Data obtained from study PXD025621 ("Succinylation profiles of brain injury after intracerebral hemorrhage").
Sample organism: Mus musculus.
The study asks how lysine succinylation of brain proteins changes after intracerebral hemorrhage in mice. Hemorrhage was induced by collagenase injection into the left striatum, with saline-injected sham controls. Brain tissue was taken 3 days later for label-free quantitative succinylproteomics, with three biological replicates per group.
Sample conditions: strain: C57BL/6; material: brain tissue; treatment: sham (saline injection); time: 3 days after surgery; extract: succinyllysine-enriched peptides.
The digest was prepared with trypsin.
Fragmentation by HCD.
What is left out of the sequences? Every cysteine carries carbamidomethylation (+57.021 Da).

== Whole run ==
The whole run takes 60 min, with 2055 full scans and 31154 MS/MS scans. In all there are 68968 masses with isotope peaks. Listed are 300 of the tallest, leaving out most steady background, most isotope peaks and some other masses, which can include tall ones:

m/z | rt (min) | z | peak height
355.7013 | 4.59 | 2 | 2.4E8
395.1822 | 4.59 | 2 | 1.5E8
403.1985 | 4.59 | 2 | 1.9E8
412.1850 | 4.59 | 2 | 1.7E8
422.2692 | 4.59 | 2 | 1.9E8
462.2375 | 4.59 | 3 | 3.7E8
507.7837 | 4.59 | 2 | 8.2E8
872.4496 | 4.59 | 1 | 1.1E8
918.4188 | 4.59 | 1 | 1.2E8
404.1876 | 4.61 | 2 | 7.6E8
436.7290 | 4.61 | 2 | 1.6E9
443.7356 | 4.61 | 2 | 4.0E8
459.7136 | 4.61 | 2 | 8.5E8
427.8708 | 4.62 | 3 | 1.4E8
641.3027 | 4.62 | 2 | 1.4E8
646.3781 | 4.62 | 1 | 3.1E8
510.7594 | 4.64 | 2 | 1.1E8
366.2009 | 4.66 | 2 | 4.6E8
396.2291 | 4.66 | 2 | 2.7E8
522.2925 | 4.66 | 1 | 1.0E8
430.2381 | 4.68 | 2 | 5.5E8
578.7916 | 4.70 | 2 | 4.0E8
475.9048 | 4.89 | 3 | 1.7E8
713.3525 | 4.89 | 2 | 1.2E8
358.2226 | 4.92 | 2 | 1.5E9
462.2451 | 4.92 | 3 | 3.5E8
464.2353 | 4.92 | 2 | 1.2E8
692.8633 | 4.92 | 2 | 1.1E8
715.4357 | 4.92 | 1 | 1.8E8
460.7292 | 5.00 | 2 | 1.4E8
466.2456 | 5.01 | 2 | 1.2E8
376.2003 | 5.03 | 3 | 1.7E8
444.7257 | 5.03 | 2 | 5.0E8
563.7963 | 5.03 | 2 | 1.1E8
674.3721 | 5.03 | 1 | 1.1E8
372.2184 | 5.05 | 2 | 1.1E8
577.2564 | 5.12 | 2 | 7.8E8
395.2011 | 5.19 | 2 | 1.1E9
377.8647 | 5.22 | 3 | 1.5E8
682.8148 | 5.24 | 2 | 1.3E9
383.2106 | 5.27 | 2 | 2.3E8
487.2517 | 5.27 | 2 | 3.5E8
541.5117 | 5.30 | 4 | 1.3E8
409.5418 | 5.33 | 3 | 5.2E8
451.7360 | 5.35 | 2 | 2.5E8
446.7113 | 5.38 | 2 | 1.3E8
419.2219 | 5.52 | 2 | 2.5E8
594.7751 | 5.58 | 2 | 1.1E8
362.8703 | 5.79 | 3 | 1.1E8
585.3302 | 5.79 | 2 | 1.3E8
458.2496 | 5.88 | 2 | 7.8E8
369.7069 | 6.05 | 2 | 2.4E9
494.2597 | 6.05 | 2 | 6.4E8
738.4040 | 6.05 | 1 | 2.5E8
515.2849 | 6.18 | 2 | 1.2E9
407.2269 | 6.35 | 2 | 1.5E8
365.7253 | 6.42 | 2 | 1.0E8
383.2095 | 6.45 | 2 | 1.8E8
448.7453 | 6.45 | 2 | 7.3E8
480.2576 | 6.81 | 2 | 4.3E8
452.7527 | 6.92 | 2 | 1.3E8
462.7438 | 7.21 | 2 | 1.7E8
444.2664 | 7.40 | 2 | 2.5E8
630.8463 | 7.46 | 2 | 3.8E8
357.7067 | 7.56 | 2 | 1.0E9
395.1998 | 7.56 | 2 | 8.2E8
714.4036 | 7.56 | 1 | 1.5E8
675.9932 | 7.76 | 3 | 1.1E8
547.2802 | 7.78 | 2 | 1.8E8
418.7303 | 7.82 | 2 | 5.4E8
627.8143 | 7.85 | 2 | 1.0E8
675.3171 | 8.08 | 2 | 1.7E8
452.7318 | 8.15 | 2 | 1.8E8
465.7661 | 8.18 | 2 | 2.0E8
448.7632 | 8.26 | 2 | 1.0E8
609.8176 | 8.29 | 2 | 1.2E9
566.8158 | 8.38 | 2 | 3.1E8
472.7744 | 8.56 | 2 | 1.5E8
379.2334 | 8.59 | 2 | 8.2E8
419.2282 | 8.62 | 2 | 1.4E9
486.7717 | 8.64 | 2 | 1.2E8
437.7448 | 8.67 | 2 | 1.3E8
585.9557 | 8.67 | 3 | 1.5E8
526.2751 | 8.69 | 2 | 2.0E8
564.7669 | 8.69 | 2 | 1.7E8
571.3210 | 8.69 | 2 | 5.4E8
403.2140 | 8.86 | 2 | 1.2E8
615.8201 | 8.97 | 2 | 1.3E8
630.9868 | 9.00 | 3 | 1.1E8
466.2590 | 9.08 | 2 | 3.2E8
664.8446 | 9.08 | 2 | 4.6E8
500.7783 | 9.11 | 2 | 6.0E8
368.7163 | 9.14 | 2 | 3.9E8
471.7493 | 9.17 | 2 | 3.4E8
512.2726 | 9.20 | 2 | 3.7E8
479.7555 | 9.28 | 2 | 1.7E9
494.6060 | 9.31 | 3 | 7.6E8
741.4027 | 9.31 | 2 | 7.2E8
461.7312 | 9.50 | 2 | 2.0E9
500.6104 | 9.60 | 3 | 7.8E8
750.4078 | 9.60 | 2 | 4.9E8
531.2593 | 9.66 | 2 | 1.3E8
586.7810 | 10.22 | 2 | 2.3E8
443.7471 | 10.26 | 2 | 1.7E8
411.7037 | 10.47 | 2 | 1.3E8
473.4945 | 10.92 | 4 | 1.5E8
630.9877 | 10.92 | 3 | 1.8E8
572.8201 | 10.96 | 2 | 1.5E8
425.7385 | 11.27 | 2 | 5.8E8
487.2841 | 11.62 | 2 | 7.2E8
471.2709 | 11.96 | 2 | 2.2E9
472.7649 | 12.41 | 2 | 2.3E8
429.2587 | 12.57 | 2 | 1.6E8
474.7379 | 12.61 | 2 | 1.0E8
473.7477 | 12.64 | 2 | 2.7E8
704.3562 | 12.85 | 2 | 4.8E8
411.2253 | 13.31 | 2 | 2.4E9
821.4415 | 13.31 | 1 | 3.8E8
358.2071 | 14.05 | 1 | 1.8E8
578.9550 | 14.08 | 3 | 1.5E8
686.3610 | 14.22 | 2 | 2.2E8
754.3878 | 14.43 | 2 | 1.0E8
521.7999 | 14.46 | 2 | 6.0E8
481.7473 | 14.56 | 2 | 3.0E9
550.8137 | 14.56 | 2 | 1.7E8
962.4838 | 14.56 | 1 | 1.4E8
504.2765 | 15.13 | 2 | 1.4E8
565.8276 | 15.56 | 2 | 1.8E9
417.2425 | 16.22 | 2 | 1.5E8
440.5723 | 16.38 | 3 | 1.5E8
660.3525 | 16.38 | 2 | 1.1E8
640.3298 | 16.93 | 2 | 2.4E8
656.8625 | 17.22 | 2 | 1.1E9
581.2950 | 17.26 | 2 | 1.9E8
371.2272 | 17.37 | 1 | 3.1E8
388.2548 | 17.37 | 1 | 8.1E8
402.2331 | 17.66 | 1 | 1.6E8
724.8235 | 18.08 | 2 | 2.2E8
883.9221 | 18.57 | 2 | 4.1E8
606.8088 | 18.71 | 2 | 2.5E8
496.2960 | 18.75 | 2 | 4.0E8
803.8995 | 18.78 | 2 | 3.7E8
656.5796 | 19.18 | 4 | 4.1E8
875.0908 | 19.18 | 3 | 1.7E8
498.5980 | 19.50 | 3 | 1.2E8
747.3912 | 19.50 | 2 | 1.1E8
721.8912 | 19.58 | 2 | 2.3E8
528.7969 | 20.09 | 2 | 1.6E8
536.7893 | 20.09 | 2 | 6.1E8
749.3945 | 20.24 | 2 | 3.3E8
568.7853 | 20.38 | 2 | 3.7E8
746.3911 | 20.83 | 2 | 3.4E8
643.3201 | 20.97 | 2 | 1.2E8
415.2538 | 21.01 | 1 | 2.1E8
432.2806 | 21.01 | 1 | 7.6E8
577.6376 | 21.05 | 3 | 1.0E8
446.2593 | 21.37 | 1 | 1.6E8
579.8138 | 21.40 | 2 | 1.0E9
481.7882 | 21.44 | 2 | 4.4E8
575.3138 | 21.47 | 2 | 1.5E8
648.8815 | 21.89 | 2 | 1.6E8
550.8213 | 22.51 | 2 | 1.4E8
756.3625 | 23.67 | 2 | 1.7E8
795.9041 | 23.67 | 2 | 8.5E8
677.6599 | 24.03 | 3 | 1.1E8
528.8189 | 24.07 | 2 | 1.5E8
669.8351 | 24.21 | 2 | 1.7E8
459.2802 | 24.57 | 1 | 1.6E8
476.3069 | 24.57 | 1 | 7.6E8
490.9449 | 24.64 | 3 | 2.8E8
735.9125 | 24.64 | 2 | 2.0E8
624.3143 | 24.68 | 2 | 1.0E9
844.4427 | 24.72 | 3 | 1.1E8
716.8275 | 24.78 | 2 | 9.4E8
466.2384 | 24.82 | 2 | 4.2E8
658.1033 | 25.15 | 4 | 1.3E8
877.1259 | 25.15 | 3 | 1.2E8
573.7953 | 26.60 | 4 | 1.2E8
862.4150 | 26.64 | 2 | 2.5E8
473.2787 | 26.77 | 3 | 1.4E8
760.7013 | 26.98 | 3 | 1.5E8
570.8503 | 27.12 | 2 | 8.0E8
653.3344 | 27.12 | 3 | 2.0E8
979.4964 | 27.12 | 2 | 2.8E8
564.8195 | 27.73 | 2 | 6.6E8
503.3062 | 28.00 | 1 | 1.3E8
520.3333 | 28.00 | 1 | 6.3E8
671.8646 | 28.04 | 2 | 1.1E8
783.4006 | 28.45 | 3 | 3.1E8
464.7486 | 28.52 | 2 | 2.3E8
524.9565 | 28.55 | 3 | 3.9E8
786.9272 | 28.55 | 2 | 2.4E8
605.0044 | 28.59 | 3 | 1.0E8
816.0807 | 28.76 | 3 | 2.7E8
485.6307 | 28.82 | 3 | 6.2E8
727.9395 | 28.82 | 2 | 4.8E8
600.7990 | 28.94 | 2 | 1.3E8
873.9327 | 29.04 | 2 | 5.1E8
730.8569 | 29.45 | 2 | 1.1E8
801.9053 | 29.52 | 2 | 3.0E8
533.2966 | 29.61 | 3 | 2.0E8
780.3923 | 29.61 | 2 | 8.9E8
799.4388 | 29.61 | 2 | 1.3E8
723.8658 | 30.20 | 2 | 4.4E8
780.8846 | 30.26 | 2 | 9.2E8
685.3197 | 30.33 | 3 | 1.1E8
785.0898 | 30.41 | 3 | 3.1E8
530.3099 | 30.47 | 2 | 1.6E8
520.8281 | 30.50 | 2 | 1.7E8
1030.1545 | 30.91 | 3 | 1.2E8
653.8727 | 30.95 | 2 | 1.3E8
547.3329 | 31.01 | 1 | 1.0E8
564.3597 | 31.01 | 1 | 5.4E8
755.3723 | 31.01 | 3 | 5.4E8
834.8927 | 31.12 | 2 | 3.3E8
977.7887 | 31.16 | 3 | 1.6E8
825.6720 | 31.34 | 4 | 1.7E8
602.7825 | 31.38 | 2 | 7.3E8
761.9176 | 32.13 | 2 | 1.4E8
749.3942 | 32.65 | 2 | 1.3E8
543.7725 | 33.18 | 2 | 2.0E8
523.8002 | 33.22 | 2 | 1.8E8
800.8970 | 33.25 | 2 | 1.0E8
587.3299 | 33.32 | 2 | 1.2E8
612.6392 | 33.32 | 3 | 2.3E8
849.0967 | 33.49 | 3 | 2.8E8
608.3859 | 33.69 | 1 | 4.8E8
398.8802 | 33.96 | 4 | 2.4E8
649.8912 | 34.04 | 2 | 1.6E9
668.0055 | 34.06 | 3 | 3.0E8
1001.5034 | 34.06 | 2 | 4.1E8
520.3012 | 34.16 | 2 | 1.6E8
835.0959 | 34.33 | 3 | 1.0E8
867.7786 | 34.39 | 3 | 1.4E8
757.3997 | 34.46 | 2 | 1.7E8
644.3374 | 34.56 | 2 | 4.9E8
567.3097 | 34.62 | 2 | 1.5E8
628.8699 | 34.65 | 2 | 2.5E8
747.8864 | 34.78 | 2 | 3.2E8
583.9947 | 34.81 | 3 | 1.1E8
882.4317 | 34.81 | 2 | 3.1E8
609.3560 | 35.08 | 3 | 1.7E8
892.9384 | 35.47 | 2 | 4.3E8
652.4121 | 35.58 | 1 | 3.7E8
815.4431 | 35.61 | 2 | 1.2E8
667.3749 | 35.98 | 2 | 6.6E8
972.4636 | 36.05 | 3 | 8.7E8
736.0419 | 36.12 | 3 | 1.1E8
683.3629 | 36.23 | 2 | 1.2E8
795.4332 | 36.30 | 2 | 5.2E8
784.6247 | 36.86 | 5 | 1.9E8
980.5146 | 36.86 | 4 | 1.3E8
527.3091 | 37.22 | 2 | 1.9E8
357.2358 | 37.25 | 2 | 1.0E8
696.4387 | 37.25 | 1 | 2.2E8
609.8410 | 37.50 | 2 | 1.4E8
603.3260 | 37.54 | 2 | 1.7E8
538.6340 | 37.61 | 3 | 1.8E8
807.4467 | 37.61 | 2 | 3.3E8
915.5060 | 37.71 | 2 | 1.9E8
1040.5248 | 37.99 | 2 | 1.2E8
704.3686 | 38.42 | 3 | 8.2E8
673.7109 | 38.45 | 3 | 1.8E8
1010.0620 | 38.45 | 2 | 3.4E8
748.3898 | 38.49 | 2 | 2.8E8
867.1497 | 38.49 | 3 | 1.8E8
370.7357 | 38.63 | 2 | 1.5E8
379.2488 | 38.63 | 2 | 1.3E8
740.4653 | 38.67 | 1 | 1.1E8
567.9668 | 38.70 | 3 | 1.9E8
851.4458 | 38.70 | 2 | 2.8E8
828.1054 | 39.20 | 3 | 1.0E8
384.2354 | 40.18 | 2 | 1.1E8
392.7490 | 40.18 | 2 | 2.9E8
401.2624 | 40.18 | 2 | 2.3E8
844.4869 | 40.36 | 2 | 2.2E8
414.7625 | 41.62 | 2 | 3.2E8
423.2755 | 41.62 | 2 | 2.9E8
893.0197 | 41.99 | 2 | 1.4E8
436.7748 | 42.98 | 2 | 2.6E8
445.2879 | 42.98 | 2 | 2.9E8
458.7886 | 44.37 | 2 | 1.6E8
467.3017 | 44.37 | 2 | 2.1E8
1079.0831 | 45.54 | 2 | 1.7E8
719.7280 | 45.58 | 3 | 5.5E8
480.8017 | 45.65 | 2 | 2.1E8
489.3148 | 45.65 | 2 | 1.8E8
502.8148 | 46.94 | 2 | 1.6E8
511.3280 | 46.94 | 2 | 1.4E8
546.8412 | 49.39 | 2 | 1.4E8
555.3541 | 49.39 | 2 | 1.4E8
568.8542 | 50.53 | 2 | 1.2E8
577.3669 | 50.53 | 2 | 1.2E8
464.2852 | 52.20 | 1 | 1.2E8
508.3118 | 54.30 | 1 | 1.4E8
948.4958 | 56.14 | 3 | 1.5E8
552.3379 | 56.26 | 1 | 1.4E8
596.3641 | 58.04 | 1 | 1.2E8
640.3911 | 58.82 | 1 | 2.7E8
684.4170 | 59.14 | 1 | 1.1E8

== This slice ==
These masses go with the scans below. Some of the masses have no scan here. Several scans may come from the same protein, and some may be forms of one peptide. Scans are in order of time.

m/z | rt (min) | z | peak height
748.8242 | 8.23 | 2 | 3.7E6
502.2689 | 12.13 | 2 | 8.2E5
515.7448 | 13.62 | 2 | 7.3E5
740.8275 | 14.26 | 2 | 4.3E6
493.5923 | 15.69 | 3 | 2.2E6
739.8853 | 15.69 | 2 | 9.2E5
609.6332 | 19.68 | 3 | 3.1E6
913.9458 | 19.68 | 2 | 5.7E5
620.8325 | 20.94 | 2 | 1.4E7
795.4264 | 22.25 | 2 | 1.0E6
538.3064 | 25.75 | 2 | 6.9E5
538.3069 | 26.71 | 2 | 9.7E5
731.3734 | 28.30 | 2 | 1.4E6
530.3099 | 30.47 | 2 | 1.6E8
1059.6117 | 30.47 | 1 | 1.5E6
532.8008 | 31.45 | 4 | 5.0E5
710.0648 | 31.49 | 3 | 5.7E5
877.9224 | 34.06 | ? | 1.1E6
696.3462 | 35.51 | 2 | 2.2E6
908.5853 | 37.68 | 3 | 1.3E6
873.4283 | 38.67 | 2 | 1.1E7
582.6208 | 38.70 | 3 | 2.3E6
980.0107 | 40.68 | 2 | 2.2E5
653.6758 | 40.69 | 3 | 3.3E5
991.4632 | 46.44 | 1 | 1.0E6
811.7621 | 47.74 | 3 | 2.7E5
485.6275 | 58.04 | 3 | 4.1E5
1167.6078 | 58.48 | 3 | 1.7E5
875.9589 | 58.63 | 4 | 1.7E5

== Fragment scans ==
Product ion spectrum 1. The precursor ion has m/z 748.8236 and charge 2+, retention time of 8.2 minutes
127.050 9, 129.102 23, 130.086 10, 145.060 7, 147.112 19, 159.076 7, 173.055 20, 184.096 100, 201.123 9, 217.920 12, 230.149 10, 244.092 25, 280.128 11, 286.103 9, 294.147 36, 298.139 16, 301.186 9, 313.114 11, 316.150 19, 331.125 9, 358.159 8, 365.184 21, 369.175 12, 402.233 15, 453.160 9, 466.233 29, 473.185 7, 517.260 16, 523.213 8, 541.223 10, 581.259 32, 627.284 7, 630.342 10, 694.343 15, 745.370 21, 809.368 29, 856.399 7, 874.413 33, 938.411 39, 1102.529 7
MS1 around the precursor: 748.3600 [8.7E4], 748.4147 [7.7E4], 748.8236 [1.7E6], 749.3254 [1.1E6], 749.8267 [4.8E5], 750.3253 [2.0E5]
Peak annotations:
y1-H2O 129.102
y1-NH3 130.086
a2 145.060
y1 147.112
AS internal 159.076
b2 173.055
y2-CH4SO 230.149
b3 244.092
y2 294.147
SK(succ)-H2O internal 298.139
y3-CH4SO 301.186
b4-H2O 313.114
SK(succ) internal 316.150
b4 331.125
K(succ)E internal 358.159
y3 365.184
y4-CH4SO 402.233
y4 466.233
K(succ)ED internal 473.185
y5-CH4SO 517.260
b5-H2O 541.223
y5 581.259
y10^2 627.284
y6-CH4SO 630.342
y6 694.343
y7-CH4SO 745.370
y7 809.368
y8-CH4SO 874.413
y8 938.411
y9-CH4SO 1102.529
Top hit: GDASK(succ)EDIDTAM(ox)K (near certain, 99%)
Source protein: Hydroxyacyl-coenzyme A dehydrogenase, mitochondrial (Hadh, Q61425)

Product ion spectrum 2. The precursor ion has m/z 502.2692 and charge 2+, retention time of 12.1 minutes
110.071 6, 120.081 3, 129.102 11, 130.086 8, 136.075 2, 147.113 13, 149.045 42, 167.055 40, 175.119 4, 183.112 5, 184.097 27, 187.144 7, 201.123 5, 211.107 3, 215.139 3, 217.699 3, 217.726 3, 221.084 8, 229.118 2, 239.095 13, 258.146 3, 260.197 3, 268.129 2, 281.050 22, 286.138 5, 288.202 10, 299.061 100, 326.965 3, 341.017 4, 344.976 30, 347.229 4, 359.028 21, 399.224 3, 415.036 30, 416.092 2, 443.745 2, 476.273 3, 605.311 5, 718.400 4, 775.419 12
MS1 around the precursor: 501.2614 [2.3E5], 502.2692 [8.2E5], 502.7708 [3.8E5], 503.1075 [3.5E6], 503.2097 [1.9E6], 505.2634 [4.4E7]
Peak annotations:
y1-H2O 129.102
y1-NH3 130.086
y1 147.113
a1 201.123
a2 258.146
y2 260.197
b2-H2O 268.129
b2 286.138
y3 347.229
b3 399.224
y4 476.273
y5 605.311
y6 718.400
y7 775.419
Top hit: K(succ)GIEESLK (very likely, 90%)
Source protein: Hydroxyacyl-coenzyme A dehydrogenase, mitochondrial (Hadh, Q61425)

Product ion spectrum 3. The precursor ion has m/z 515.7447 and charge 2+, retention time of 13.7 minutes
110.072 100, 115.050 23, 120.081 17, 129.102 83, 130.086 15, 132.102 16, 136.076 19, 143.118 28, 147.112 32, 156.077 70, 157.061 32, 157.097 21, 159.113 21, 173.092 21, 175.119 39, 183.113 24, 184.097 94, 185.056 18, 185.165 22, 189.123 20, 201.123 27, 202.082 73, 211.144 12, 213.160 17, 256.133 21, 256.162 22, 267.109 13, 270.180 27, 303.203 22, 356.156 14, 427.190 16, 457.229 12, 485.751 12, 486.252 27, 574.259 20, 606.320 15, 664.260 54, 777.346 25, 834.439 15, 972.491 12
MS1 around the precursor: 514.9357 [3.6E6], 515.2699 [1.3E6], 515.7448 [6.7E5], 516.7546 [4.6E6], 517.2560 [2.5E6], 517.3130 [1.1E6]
Peak annotations:
imm H 110.072
imm F 120.081
y1 156.077
a2 201.123
y2-H2O 267.109
y3 356.156
y4 427.190
b3 457.229
y5 574.259
Top hit: LDK(succ)FAAEH (very likely, 90%)
Source protein: Hydroxyacyl-coenzyme A dehydrogenase, mitochondrial (Hadh, Q61425)

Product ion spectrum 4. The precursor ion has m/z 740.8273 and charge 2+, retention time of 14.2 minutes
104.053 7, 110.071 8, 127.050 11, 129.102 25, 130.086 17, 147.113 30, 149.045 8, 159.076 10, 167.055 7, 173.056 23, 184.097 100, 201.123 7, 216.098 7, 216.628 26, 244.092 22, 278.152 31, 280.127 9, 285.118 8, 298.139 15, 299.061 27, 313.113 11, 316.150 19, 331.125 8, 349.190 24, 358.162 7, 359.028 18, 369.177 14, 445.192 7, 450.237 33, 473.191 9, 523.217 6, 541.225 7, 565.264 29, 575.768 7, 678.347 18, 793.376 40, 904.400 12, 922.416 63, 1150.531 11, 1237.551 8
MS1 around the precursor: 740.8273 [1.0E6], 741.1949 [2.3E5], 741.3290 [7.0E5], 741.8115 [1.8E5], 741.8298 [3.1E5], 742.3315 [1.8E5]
Compared with scan 1, this peptide measures about 15.99 Da lighter. Shared peaks include that scan's b2, b3, b4 and y1. Moved by the same mass: scan 1's y2 to 278.152, y3 to 349.190, y4 to 450.237, y5 to 565.264, y6 to 678.347.
Peak annotations:
imm M 104.053
y1-H2O 129.102
y1-NH3 130.086
y1 147.113
AS internal 159.076
b2 173.056
a3 216.098
b3 244.092
y2 278.152
SK(succ)-H2O internal 298.139
b4-H2O 313.113
SK(succ) internal 316.150
b4 331.125
y3 349.190
K(succ)E internal 358.162
SK(succ)E internal 445.192
y4 450.237
b5-H2O 541.225
y5 565.264
y9^2 575.768
y6 678.347
y7 793.376
y8-H2O 904.400
y8 922.416
y9 1150.531
y10 1237.551
Top hit: GDASK(succ)EDIDTAMK (near certain, 99%)
Source protein: Hydroxyacyl-coenzyme A dehydrogenase, mitochondrial (Hadh, Q61425)

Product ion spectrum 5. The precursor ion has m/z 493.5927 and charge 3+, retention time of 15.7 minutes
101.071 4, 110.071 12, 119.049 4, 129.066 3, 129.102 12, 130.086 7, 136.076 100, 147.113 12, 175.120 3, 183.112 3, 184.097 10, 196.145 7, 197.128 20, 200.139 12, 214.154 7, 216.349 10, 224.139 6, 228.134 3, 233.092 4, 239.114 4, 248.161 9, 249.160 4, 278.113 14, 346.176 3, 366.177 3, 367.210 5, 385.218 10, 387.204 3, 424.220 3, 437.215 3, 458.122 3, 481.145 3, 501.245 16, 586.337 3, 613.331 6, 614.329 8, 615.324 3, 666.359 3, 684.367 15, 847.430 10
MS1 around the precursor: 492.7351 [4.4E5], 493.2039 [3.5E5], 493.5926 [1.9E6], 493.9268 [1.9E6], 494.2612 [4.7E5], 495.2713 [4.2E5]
Peak annotations:
a1 101.071
imm H 110.071
y1-H2O 129.102
y1-NH3 130.086
imm Y 136.076
y1 147.113
NI-CO internal 200.139
a2 214.154
b2-H2O 224.139
NI internal 228.134
HT internal 239.114
y2 248.161
YN internal 278.113
K(succ)H internal 366.177
y3-H2O 367.210
y3 385.218
b3-H2O 387.204
y6^2 424.220
AK(succ)H internal 437.215
b4-H2O 501.245
y4 613.331
b5-H2O 614.329
y5-H2O 666.359
y5 684.367
y6 847.430
Top hit: QLYNIYAK(succ)HTK (near certain, 99%)
Source protein: ATP-dependent Clp protease proteolytic subunit, mitochondrial (Clpp, O88696)

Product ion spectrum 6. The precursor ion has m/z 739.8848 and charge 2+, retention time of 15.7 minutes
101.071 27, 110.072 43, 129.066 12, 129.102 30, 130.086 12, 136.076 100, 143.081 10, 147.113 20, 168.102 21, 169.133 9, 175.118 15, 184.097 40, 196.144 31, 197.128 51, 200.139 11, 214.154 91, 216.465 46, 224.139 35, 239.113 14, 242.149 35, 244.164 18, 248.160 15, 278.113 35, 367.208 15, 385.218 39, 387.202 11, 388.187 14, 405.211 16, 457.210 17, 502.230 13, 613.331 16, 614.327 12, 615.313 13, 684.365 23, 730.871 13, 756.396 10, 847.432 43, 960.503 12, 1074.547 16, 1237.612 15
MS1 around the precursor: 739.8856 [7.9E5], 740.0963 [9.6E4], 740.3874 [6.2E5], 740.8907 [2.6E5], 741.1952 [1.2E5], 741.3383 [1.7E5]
The same neutral mass as scan 5, at another charge and at about the same time. The peaks in common include scan 5's y1, y2, y3, y4, y5 and y6.
Peak annotations:
a1 101.071
imm H 110.072
y1-H2O 129.102
y1-NH3 130.086
imm Y 136.076
y1 147.113
a2 214.154
b2-H2O 224.139
HT internal 239.113
b2 242.149
y2 248.160
YN internal 278.113
y3-H2O 367.208
y3 385.218
b3-H2O 387.202
b3-NH3 388.187
b3 405.211
b4-NH3 502.230
y4 613.331
b5-H2O 614.327
b5-NH3 615.313
y5 684.365
parent-H2O^2 730.871
y6 847.432
y7 960.503
y8 1074.547
y9 1237.612
Top hit: QLYNIYAK(succ)HTK (near certain, 99%)
Source protein: ATP-dependent Clp protease proteolytic subunit, mitochondrial (Clpp, O88696)

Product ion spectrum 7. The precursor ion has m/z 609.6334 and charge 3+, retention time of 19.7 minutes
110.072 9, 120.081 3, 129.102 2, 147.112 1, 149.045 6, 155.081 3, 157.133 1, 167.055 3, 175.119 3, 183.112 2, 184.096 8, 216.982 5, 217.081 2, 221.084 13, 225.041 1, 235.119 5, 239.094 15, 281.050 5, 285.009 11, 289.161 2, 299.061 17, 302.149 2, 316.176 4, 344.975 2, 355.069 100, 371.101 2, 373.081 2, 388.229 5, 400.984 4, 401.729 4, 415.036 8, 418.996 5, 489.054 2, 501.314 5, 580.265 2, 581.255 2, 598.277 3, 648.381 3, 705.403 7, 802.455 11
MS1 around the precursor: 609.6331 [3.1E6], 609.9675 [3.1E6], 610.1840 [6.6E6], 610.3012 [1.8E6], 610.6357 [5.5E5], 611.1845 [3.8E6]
Peak annotations:
imm H 110.072
imm F 120.081
y1 175.119
b2 235.119
y2 289.161
PGF internal 302.149
b3-H2O 316.176
y3 388.229
y7^2 401.729
y4 501.314
y5 648.381
y6 705.403
y7 802.455
Top hit: HPVSCK(succ)DTPGFIVNR (near certain, 99%)
Source protein: Hydroxyacyl-coenzyme A dehydrogenase, mitochondrial (Hadh, Q61425)

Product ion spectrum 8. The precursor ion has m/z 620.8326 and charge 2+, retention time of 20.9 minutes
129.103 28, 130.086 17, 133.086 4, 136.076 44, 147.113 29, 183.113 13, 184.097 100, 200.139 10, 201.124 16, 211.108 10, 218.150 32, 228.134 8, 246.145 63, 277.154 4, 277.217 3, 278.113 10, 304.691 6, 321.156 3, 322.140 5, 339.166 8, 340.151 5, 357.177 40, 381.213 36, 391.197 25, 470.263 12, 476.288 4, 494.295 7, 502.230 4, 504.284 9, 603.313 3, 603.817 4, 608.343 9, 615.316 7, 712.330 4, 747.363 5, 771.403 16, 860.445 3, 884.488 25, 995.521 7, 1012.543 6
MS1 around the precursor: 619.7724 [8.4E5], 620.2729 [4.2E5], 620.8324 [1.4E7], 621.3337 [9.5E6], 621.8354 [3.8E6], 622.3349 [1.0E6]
Peak annotations:
y1-H2O 129.103
y1-NH3 130.086
imm Y 136.076
y1 147.113
y2-H2O 200.139
a1 201.124
y2 218.150
NI internal 228.134
LY internal 277.154
YN internal 278.113
b2-H2O 339.166
b2-NH3 340.151
b2 357.177
y3 381.213
LYN internal 391.197
b3 470.263
y4-H2O 476.288
y4 494.295
LYNI internal 504.284
y5 608.343
b4-H2O 615.316
b5 747.363
y6 771.403
b6 860.445
y7 884.488
y8-NH3 995.521
y8 1012.543
Top hit: K(succ)QLYNIYAK (near certain, 99%)
Source protein: ATP-dependent Clp protease proteolytic subunit, mitochondrial (Clpp, O88696)

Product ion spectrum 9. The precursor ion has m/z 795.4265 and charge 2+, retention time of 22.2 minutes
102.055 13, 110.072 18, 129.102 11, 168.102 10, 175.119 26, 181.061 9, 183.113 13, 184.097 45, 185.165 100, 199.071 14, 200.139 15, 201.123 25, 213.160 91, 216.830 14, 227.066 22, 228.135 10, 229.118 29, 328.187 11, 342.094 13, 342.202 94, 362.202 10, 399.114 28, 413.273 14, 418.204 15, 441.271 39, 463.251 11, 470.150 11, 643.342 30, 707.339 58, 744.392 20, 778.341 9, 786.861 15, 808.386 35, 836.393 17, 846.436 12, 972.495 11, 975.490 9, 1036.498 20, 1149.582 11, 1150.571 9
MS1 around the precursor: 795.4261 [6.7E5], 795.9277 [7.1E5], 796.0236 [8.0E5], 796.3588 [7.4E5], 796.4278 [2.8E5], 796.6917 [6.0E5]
Peak annotations:
imm E 102.055
y1-H2O 129.102
a2 185.165
VE-CO internal 201.123
b2 213.160
VE internal 229.118
VEV internal 328.187
b3 342.202
y3 362.202
a4 413.273
b4 441.271
y4 463.251
y6-CH4SO 643.342
y6 707.339
y7-CH4SO 744.392
y7 808.386
y8-CH4SO 972.495
y8 1036.498
y9 1149.582
Top hit: LVEVIK(succ)TPM(ox)TSQK (near certain, 99%)
Source protein: Hydroxyacyl-coenzyme A dehydrogenase, mitochondrial (Hadh, Q61425)

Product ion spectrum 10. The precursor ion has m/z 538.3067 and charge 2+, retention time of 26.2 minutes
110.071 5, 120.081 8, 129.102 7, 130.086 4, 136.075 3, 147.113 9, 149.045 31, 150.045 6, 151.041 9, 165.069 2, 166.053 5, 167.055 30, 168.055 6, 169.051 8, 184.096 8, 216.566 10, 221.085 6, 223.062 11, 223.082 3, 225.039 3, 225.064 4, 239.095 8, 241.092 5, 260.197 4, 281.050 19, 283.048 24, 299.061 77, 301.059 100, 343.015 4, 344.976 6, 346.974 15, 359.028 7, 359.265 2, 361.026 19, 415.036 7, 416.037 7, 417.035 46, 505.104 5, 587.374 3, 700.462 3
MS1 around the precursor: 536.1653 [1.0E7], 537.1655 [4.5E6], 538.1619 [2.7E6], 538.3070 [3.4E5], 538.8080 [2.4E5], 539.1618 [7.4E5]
Peak annotations:
y1-H2O 129.102
y1-NH3 130.086
y1 147.113
y2 260.197
y3 359.265
y5 587.374
y6 700.462
Top hit: M(ox)K(succ)LVEVIK (toss-up, 40%)
Source protein: Hydroxyacyl-coenzyme A dehydrogenase, mitochondrial (Hadh, Q61425), if the peptide is right

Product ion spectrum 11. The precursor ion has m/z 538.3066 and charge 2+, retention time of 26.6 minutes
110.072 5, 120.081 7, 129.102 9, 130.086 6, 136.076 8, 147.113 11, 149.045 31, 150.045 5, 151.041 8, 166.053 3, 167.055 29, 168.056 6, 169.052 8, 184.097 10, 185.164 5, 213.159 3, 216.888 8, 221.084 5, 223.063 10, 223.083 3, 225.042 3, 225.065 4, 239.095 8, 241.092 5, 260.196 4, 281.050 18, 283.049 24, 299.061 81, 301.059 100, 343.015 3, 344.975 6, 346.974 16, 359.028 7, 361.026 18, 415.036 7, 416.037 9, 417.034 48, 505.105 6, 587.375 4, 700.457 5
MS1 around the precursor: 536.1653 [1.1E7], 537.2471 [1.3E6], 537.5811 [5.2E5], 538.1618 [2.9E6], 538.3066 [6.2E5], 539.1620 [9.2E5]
Peak annotations:
y1-H2O 129.102
y1-NH3 130.086
y1 147.113
y2 260.196
y5 587.375
y6 700.457
Top hit: M(ox)K(succ)LVEVIK (toss-up, 40%)
Source protein: Hydroxyacyl-coenzyme A dehydrogenase, mitochondrial (Hadh, Q61425), if the peptide is right

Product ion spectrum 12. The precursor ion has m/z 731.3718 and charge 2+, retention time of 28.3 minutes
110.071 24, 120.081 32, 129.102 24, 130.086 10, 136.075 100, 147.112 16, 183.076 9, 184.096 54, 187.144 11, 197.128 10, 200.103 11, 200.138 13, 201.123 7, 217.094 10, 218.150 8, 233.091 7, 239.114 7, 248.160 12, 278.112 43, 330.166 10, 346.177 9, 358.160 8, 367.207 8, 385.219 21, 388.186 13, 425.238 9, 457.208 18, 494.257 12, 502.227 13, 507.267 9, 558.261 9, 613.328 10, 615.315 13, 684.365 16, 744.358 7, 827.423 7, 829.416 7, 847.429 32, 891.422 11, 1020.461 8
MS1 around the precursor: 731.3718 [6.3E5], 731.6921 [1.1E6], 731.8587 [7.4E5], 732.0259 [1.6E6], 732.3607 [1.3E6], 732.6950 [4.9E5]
Compared with scan 6, this peptide measures about 17.03 Da lighter. Shared peaks include that scan's y1, y2, y3, y4, y5 and y6. Moved by the same mass: scan 6's b3 to 388.186.
Peak annotations:
imm H 110.071
y1-H2O 129.102
y1-NH3 130.086
imm Y 136.075
y1 147.112
a2 197.128
HT internal 239.114
y2 248.160
YN internal 278.112
y3-H2O 367.207
y3 385.219
b3 388.186
b4 502.227
y4 613.328
b5 615.315
y5 684.365
y6-H2O 829.416
y6 847.429
Top hit: (pyro)-QLYNIYAK(succ)HTK (near certain, 99%)
Source protein: ATP-dependent Clp protease proteolytic subunit, mitochondrial (Clpp, O88696)

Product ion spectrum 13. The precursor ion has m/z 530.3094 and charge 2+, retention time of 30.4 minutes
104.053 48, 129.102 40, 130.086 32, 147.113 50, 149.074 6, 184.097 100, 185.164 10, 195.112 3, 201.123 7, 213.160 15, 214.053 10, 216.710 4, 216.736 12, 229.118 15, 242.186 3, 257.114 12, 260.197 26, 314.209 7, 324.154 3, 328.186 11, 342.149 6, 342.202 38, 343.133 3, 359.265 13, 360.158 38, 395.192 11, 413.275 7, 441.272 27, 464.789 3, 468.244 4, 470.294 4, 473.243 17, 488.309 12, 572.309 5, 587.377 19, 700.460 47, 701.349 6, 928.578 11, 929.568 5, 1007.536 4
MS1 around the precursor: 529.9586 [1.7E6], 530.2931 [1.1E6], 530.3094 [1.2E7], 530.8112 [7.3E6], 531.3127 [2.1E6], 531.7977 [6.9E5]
Peak annotations:
imm M 104.053
y1-H2O 129.102
y1-NH3 130.086
y1 147.113
LV-CO internal 185.164
VE-CO internal 201.123
LV internal 213.160
VE internal 229.118
y2-H2O 242.186
y2 260.197
K(succ)L-CO internal 314.209
VEV internal 328.186
b2-H2O 342.149
K(succ)L internal 342.202
b2-NH3 343.133
y3 359.265
b2 360.158
K(succ)LV internal 441.272
y7^2 464.789
y4-H2O 470.294
b3 473.243
y4 488.309
b4 572.309
y5 587.377
y6 700.460
b5 701.349
y7 928.578
Top hit: MK(succ)LVEVIK (very likely, 90%)
Source protein: Hydroxyacyl-coenzyme A dehydrogenase, mitochondrial (Hadh, Q61425)

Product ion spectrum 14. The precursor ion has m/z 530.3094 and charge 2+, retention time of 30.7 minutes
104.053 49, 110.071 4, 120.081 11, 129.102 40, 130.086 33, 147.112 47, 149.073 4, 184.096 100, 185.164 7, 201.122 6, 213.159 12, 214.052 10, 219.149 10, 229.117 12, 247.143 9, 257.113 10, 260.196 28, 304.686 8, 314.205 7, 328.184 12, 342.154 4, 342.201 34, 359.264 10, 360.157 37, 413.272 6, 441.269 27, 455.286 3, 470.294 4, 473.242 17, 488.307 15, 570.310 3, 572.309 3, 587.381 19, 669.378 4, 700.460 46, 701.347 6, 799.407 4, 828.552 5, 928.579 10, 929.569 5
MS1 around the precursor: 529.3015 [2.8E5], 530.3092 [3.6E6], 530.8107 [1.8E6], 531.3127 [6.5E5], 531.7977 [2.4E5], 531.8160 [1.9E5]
The same precursor as scan 13 and at about the same time. Shared peaks include that scan's b5, y1, y2, y3, y4, y5, y6 and y7.
Peak annotations:
imm M 104.053
y1-H2O 129.102
y1-NH3 130.086
y1 147.112
LV-CO internal 185.164
VE-CO internal 201.122
LV internal 213.159
VE internal 229.117
y2 260.196
K(succ)L-CO internal 314.205
VEV internal 328.184
K(succ)L internal 342.201
y3 359.264
b2 360.157
K(succ)LV internal 441.269
y4-H2O 470.294
b3 473.242
y4 488.307
K(succ)LVE internal 570.310
b4 572.309
y5 587.381
y6 700.460
b5 701.347
y7 928.579
Top hit: MK(succ)LVEVIK (very likely, 90%)
Source protein: Hydroxyacyl-coenzyme A dehydrogenase, mitochondrial (Hadh, Q61425)

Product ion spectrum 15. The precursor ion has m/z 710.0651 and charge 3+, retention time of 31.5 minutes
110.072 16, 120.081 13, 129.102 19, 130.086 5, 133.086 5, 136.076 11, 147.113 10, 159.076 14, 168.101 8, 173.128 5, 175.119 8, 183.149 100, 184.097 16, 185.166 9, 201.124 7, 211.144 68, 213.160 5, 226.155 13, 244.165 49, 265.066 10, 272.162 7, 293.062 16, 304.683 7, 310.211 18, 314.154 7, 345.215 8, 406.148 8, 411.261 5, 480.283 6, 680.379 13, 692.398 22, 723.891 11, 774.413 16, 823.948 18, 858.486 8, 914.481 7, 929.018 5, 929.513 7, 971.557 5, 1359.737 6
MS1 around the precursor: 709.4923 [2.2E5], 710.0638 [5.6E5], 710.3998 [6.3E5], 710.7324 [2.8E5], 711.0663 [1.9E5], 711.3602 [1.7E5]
Peak annotations:
imm H 110.072
imm F 120.081
y1-H2O 129.102
y1-NH3 130.086
imm Y 136.076
y1 147.113
b2 159.076
y2-H2O 226.155
y2 244.165
b3 272.162
PIV internal 310.211
y3 345.215
PIVT internal 411.261
y11^2 680.379
y12^2 723.891
y13^2 774.413
y14^2 823.948
y7 858.486
y16^2 929.018
y16^2 M+1 929.513
y8 971.557
y11 1359.737
Top hit: TGIPIVTSPYQIHFTKTPK (near certain, 99%)
Source protein: Complement C3 (C3, Q2UVX4, Bos taurus), a common contaminant

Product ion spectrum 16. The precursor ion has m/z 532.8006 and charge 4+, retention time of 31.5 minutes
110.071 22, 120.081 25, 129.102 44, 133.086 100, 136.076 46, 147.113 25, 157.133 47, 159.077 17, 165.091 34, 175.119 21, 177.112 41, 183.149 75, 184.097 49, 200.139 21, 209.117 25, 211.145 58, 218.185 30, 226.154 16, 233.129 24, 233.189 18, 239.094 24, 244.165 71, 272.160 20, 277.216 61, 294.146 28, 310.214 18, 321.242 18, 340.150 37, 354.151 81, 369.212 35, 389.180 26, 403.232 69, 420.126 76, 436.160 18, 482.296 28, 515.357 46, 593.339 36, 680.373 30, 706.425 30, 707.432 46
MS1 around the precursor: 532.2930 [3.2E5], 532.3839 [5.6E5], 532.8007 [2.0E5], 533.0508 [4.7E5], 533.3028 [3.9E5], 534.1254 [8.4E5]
Same neutral mass as scan 15, in a different charge state and at about the same time. Recurring here: that scan's b2, b3, y1, y2 and y11^2.
Peak annotations:
imm H 110.071
imm F 120.081
y1-H2O 129.102
imm Y 136.076
y1 147.113
b2 159.077
y2-H2O 226.154
y2 244.165
b3 272.160
PIV internal 310.214
b4 369.212
PYQ internal 389.180
b5 482.296
y11^2 680.373
Top hit: TGIPIVTSPYQIHFTKTPK (very likely, 90%)
Source protein: Complement C3 (C3, Q2UVX4, Bos taurus), a common contaminant

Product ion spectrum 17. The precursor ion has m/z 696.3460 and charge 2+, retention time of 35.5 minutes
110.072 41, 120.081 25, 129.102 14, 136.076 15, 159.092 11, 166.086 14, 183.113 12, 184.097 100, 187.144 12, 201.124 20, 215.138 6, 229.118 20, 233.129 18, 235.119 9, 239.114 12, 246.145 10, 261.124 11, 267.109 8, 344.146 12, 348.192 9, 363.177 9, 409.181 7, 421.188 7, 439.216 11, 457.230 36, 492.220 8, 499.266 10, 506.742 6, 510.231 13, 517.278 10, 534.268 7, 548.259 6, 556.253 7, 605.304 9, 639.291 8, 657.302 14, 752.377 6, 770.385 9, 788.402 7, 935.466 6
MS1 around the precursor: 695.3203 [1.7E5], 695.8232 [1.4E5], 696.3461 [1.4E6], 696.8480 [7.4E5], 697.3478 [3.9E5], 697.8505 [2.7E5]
Relative to scan 3, this peptide measures about 361.20 Da heavier. Recurring here: scan 3's b3. Shifted by that mass: that scan's y1 to 517.278 (y4 here), y4 to 788.402 (y7 here), y5 to 935.466 (y8 here).
Peak annotations:
imm H 110.072
imm F 120.081
y1 166.086
TI-CO internal 187.144
a2 201.124
TI internal 215.138
b2 229.118
HT internal 239.114
EH internal 267.109
DK(succ) internal 344.146
AAEH internal 409.181
b3-H2O 439.216
b3 457.230
y4-H2O 499.266
b8^2 506.742
y4 517.278
b9-H2O^2 548.259
y7-H2O 770.385
y7 788.402
y8 935.466
Top hit: LDK(succ)FAAEHTIF (very likely, 90%)
Source protein: Hydroxyacyl-coenzyme A dehydrogenase, mitochondrial (Hadh, Q61425)

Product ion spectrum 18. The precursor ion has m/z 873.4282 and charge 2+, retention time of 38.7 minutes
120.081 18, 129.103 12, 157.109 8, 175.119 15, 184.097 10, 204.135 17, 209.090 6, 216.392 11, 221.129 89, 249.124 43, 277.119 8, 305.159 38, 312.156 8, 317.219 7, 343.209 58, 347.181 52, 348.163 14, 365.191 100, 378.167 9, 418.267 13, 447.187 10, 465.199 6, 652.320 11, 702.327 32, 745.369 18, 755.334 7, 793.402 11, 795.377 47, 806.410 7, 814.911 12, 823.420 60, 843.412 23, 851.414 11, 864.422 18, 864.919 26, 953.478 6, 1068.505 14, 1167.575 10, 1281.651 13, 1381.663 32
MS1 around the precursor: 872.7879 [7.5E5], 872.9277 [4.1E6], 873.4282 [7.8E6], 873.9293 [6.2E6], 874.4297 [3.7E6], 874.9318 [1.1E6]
Peak annotations:
imm F 120.081
y1-H2O 129.103
y2 204.135
a2 221.129
b2 249.124
y3 317.219
b3 378.167
y4 418.267
b4-H2O 447.187
b4 465.199
y6 806.410
parent-NH3^2 864.422
parent-NH3^2 M+1 864.919
y7 953.478
y8 1068.505
y9 1167.575
Top hit: TFESLVDFCK(succ)TLGK isolated at M+1 (very likely, 90%)
Source protein: Hydroxyacyl-coenzyme A dehydrogenase, mitochondrial (Hadh, Q61425)

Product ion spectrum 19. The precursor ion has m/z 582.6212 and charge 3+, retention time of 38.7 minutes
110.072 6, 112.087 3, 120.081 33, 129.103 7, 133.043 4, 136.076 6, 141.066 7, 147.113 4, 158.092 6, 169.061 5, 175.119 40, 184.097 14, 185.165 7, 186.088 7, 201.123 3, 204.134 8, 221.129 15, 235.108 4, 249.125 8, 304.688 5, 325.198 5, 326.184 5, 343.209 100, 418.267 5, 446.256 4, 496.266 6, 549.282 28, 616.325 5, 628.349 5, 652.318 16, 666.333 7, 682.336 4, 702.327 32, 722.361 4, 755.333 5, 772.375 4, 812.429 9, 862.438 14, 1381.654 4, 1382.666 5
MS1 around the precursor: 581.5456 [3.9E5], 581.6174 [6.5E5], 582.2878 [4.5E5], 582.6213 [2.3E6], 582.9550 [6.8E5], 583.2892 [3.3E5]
Peak annotations:
imm F 120.081
y1-H2O 129.103
imm C(cam) 133.043
y1 147.113
y4-NH3^2 201.123
y2 204.134
a2 221.129
b2 249.125
y4 418.267
Top hit: TFESLVDFCK(succ)TLGK isolated at M+1 (toss-up, 40%)
Source protein: Hydroxyacyl-coenzyme A dehydrogenase, mitochondrial (Hadh, Q61425), if the peptide is right

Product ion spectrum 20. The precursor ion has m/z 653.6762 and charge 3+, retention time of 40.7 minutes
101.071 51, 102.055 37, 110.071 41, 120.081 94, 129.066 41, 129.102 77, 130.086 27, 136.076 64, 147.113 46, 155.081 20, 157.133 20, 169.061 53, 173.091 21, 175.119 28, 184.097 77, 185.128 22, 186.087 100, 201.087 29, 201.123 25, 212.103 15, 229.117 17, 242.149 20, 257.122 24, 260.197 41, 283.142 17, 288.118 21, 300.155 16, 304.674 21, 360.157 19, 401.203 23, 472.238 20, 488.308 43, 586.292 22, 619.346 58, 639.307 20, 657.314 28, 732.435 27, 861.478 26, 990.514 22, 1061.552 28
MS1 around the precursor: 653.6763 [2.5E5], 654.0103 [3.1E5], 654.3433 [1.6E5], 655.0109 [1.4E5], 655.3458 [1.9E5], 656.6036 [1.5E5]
Peak annotations:
imm Q 101.071
imm E 102.055
y1-H2O 129.102
y1-NH3 130.086
y1 147.113
AT-H2O internal 155.081
IA-CO internal 157.133
b2-NH3 169.061
AT internal 173.091
IA internal 185.128
b2 186.087
AE internal 201.087
DI-CO internal 201.123
DI internal 229.117
IQ internal 242.149
b3 257.122
y2 260.197
ATD internal 288.118
DIA internal 300.155
MK(succ) internal 360.157
ATDI internal 401.203
y3 488.308
y4 619.346
b7-H2O 639.307
b7 657.314
y5 732.435
y6 861.478
y7 990.514
y8 1061.552
Top hit: GQATDIAIQAEEIMK(succ)LK (near certain, 99%)
Source protein: ATP-dependent Clp protease proteolytic subunit, mitochondrial (Clpp, O88696)

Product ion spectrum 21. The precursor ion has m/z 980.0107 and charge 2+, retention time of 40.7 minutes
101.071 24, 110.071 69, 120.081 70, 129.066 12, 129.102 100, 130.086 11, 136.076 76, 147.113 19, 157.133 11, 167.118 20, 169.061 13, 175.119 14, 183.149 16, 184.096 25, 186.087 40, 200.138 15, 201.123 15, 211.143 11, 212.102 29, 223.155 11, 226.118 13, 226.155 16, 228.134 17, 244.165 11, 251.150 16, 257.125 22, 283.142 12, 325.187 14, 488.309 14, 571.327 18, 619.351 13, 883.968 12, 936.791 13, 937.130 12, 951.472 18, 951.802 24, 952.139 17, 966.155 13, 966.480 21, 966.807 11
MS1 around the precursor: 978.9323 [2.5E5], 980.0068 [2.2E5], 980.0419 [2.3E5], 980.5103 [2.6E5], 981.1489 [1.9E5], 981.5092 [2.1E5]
Same neutral mass as scan 20, at another charge and at about the same time. Recurring here: scan 20's b2, b3, y1, y3 and y4.
Peak annotations:
imm Q 101.071
y1-H2O 129.102
y1-NH3 130.086
y1 147.113
b2-NH3 169.061
b2 186.087
b3 257.125
y3 488.309
y4 619.351
Top hit: GQATDIAIQAEEIMK(succ)LK (likely, 80%) / GQATDIAIQAEEIMKLK(succ) (long shot, 5%)
The doubt is over which residue is modified.
Source protein: ATP-dependent Clp protease proteolytic subunit, mitochondrial (Clpp, O88696)

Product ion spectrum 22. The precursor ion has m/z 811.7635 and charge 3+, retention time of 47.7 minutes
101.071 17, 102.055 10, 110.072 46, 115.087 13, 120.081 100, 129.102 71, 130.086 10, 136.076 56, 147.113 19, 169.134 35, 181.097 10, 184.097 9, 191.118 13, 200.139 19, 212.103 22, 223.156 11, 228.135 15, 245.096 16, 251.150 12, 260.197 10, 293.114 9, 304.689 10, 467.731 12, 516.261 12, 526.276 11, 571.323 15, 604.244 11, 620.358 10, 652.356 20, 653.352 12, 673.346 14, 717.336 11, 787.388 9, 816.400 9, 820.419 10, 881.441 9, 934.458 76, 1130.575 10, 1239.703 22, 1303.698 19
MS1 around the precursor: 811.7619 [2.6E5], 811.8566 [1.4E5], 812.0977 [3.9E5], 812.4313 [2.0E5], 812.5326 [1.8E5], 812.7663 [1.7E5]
Peak annotations:
imm E 102.055
imm H 110.072
imm F 120.081
y1-H2O 129.102
y1-NH3 130.086
y1 147.113
a2 191.118
NP internal 212.103
LH-CO internal 223.156
LH internal 251.150
y2 260.197
b8^2 467.731
b9^2 516.261
b5 526.276
PMM(ox)K(succ) internal 604.244
y10-CH4SO^2 620.358
y10^2 652.356
b6 673.346
PMM(ox)K(succ)L internal 717.336
PMM(ox)K(succ)LV internal 816.400
b7 820.419
b8 934.458
b10 1130.575
y10-CH4SO 1239.703
y10 1303.698
Top hit: FAGLHFFNPVPMM(ox)K(succ)LVEVIK (toss-up, 50%) / FAGLHFFNPVPM(ox)MK(succ)LVEVIK (toss-up, 40%)
The doubt is over which residue is modified.
Source protein: Hydroxyacyl-coenzyme A dehydrogenase, mitochondrial (Hadh, Q61425)

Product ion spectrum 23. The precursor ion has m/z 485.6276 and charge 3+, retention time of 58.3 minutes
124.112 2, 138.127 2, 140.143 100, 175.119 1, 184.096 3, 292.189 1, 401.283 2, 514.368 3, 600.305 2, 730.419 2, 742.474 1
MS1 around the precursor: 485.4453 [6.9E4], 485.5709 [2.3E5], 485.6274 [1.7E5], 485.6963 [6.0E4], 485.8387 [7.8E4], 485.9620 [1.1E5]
Peak annotations: no assignments
Top hit: not identified

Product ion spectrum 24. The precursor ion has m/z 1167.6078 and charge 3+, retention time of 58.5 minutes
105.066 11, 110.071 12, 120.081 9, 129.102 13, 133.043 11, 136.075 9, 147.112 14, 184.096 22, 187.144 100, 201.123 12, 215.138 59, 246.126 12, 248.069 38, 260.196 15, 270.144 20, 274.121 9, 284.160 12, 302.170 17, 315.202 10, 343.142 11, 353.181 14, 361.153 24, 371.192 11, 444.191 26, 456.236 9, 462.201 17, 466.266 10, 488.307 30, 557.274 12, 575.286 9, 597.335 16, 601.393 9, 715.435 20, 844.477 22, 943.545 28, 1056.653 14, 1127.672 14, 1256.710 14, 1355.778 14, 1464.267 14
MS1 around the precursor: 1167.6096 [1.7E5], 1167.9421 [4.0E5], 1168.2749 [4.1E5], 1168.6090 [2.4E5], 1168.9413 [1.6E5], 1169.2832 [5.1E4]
Peak annotations:
imm H 110.071
y1-H2O 129.102
imm C(cam) 133.043
y1 147.112
a2 187.144
LS internal 201.123
b2 215.138
CL-CO internal 246.126
SC internal 248.069
y2 260.196
CL internal 274.121
b3-H2O 284.160
b3 302.170
LSC-H2O internal 343.142
LSC internal 361.153
b4-H2O 444.191
b4 462.201
y3 488.307
b5-H2O 557.274
b5 575.286
y4 601.393
y5 715.435
y6 844.477
y7 943.545
y9 1127.672
y10 1256.710
y11 1355.778
Top hit: TLSCLSTSTDAASVVHSTDLVVEAIVENLK(succ)LK (very likely, 90%)
Source protein: Hydroxyacyl-coenzyme A dehydrogenase, mitochondrial (Hadh, Q61425)

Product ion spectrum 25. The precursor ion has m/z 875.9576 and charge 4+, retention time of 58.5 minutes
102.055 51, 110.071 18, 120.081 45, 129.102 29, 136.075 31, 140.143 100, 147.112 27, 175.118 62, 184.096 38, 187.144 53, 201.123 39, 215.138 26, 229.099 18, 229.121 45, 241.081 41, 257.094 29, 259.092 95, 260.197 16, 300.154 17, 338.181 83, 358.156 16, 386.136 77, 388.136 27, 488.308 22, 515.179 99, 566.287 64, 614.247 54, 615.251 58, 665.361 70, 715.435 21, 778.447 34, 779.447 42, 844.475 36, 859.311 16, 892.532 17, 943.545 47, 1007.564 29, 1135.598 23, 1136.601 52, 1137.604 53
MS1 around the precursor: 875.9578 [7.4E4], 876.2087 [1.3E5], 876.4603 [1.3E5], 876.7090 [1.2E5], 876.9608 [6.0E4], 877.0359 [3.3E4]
Same neutral mass as scan 24, at another charge and at about the same time. Shared peaks include that scan's b2, y1, y2, y3, y5, y6 and y7.
Peak annotations:
imm E 102.055
imm H 110.071
y1-H2O 129.102
y1 147.112
a2 187.144
b2 215.138
y2 260.197
y3 488.308
y5 715.435
y6 844.475
y7 943.545
Top hit: TLSCLSTSTDAASVVHSTDLVVEAIVENLK(succ)LK (toss-up, 60%)
Source protein: Hydroxyacyl-coenzyme A dehydrogenase, mitochondrial (Hadh, Q61425), if the peptide is right

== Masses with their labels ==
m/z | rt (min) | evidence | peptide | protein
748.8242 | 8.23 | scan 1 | GDASK(succ)EDIDTAM(ox)K | Hadh
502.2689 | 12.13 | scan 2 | K(succ)GIEESLK | Hadh
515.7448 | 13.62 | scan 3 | LDK(succ)FAAEH | Hadh
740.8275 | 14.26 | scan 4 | GDASK(succ)EDIDTAMK | Hadh
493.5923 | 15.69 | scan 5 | QLYNIYAK(succ)HTK | Clpp
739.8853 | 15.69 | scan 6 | QLYNIYAK(succ)HTK | Clpp
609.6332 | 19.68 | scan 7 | HPVSCK(succ)DTPGFIVNR | Hadh
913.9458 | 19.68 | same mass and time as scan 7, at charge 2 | HPVSCK(succ)DTPGFIVNR | Hadh
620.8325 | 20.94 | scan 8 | K(succ)QLYNIYAK | Clpp
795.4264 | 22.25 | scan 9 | LVEVIK(succ)TPM(ox)TSQK | Hadh
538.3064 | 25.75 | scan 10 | M(ox)K(succ)LVEVIK (only a guess) | Hadh, if the peptide is right
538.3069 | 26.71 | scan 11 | M(ox)K(succ)LVEVIK (only a guess) | Hadh, if the peptide is right
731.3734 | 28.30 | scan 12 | (pyro)-QLYNIYAK(succ)HTK | Clpp
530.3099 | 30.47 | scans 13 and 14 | MK(succ)LVEVIK | Hadh
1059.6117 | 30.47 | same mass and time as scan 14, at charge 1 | MK(succ)LVEVIK | Hadh
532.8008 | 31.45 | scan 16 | TGIPIVTSPYQIHFTKTPK | C3 of Bos taurus, a contaminant
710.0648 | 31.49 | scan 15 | TGIPIVTSPYQIHFTKTPK | C3 of Bos taurus, a contaminant
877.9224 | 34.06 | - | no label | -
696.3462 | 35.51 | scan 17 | LDK(succ)FAAEHTIF | Hadh
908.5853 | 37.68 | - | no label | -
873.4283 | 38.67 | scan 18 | TFESLVDFCK(succ)TLGK isolated at M+1 | Hadh
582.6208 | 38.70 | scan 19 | TFESLVDFCK(succ)TLGK isolated at M+1 (only a guess) | Hadh, if the peptide is right
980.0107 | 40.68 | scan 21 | GQATDIAIQAEEIMK(succ)LK (site uncertain) | Clpp
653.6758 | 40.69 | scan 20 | GQATDIAIQAEEIMK(succ)LK | Clpp
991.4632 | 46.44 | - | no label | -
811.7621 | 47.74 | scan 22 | FAGLHFFNPVPMM(ox)K(succ)LVEVIK (site uncertain) | Hadh
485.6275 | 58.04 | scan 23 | no label | -
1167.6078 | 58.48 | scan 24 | TLSCLSTSTDAASVVHSTDLVVEAIVENLK(succ)LK | Hadh
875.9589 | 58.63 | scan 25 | TLSCLSTSTDAASVVHSTDLVVEAIVENLK(succ)LK (uncertain) | Hadh, if the peptide is right

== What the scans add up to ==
- Scans 1, 2, 3, 4, 7, 9, 13, 14, 17, 18, 22 and 24: 10 peptides of Hydroxyacyl-coenzyme A dehydrogenase, mitochondrial (Hadh, Q61425). These scans cover residues 68-75, 96-127, 134-144, 166-221 and 237-249 of its 314 residues. Scans 10, 11, 19 and 25 may belong here too.
- Scans 5, 6, 8, 12, 20 and 21: 3 peptides of ATP-dependent Clp protease proteolytic subunit, mitochondrial (Clpp, O88696). These scans cover residues 182-210 of its 272 residues.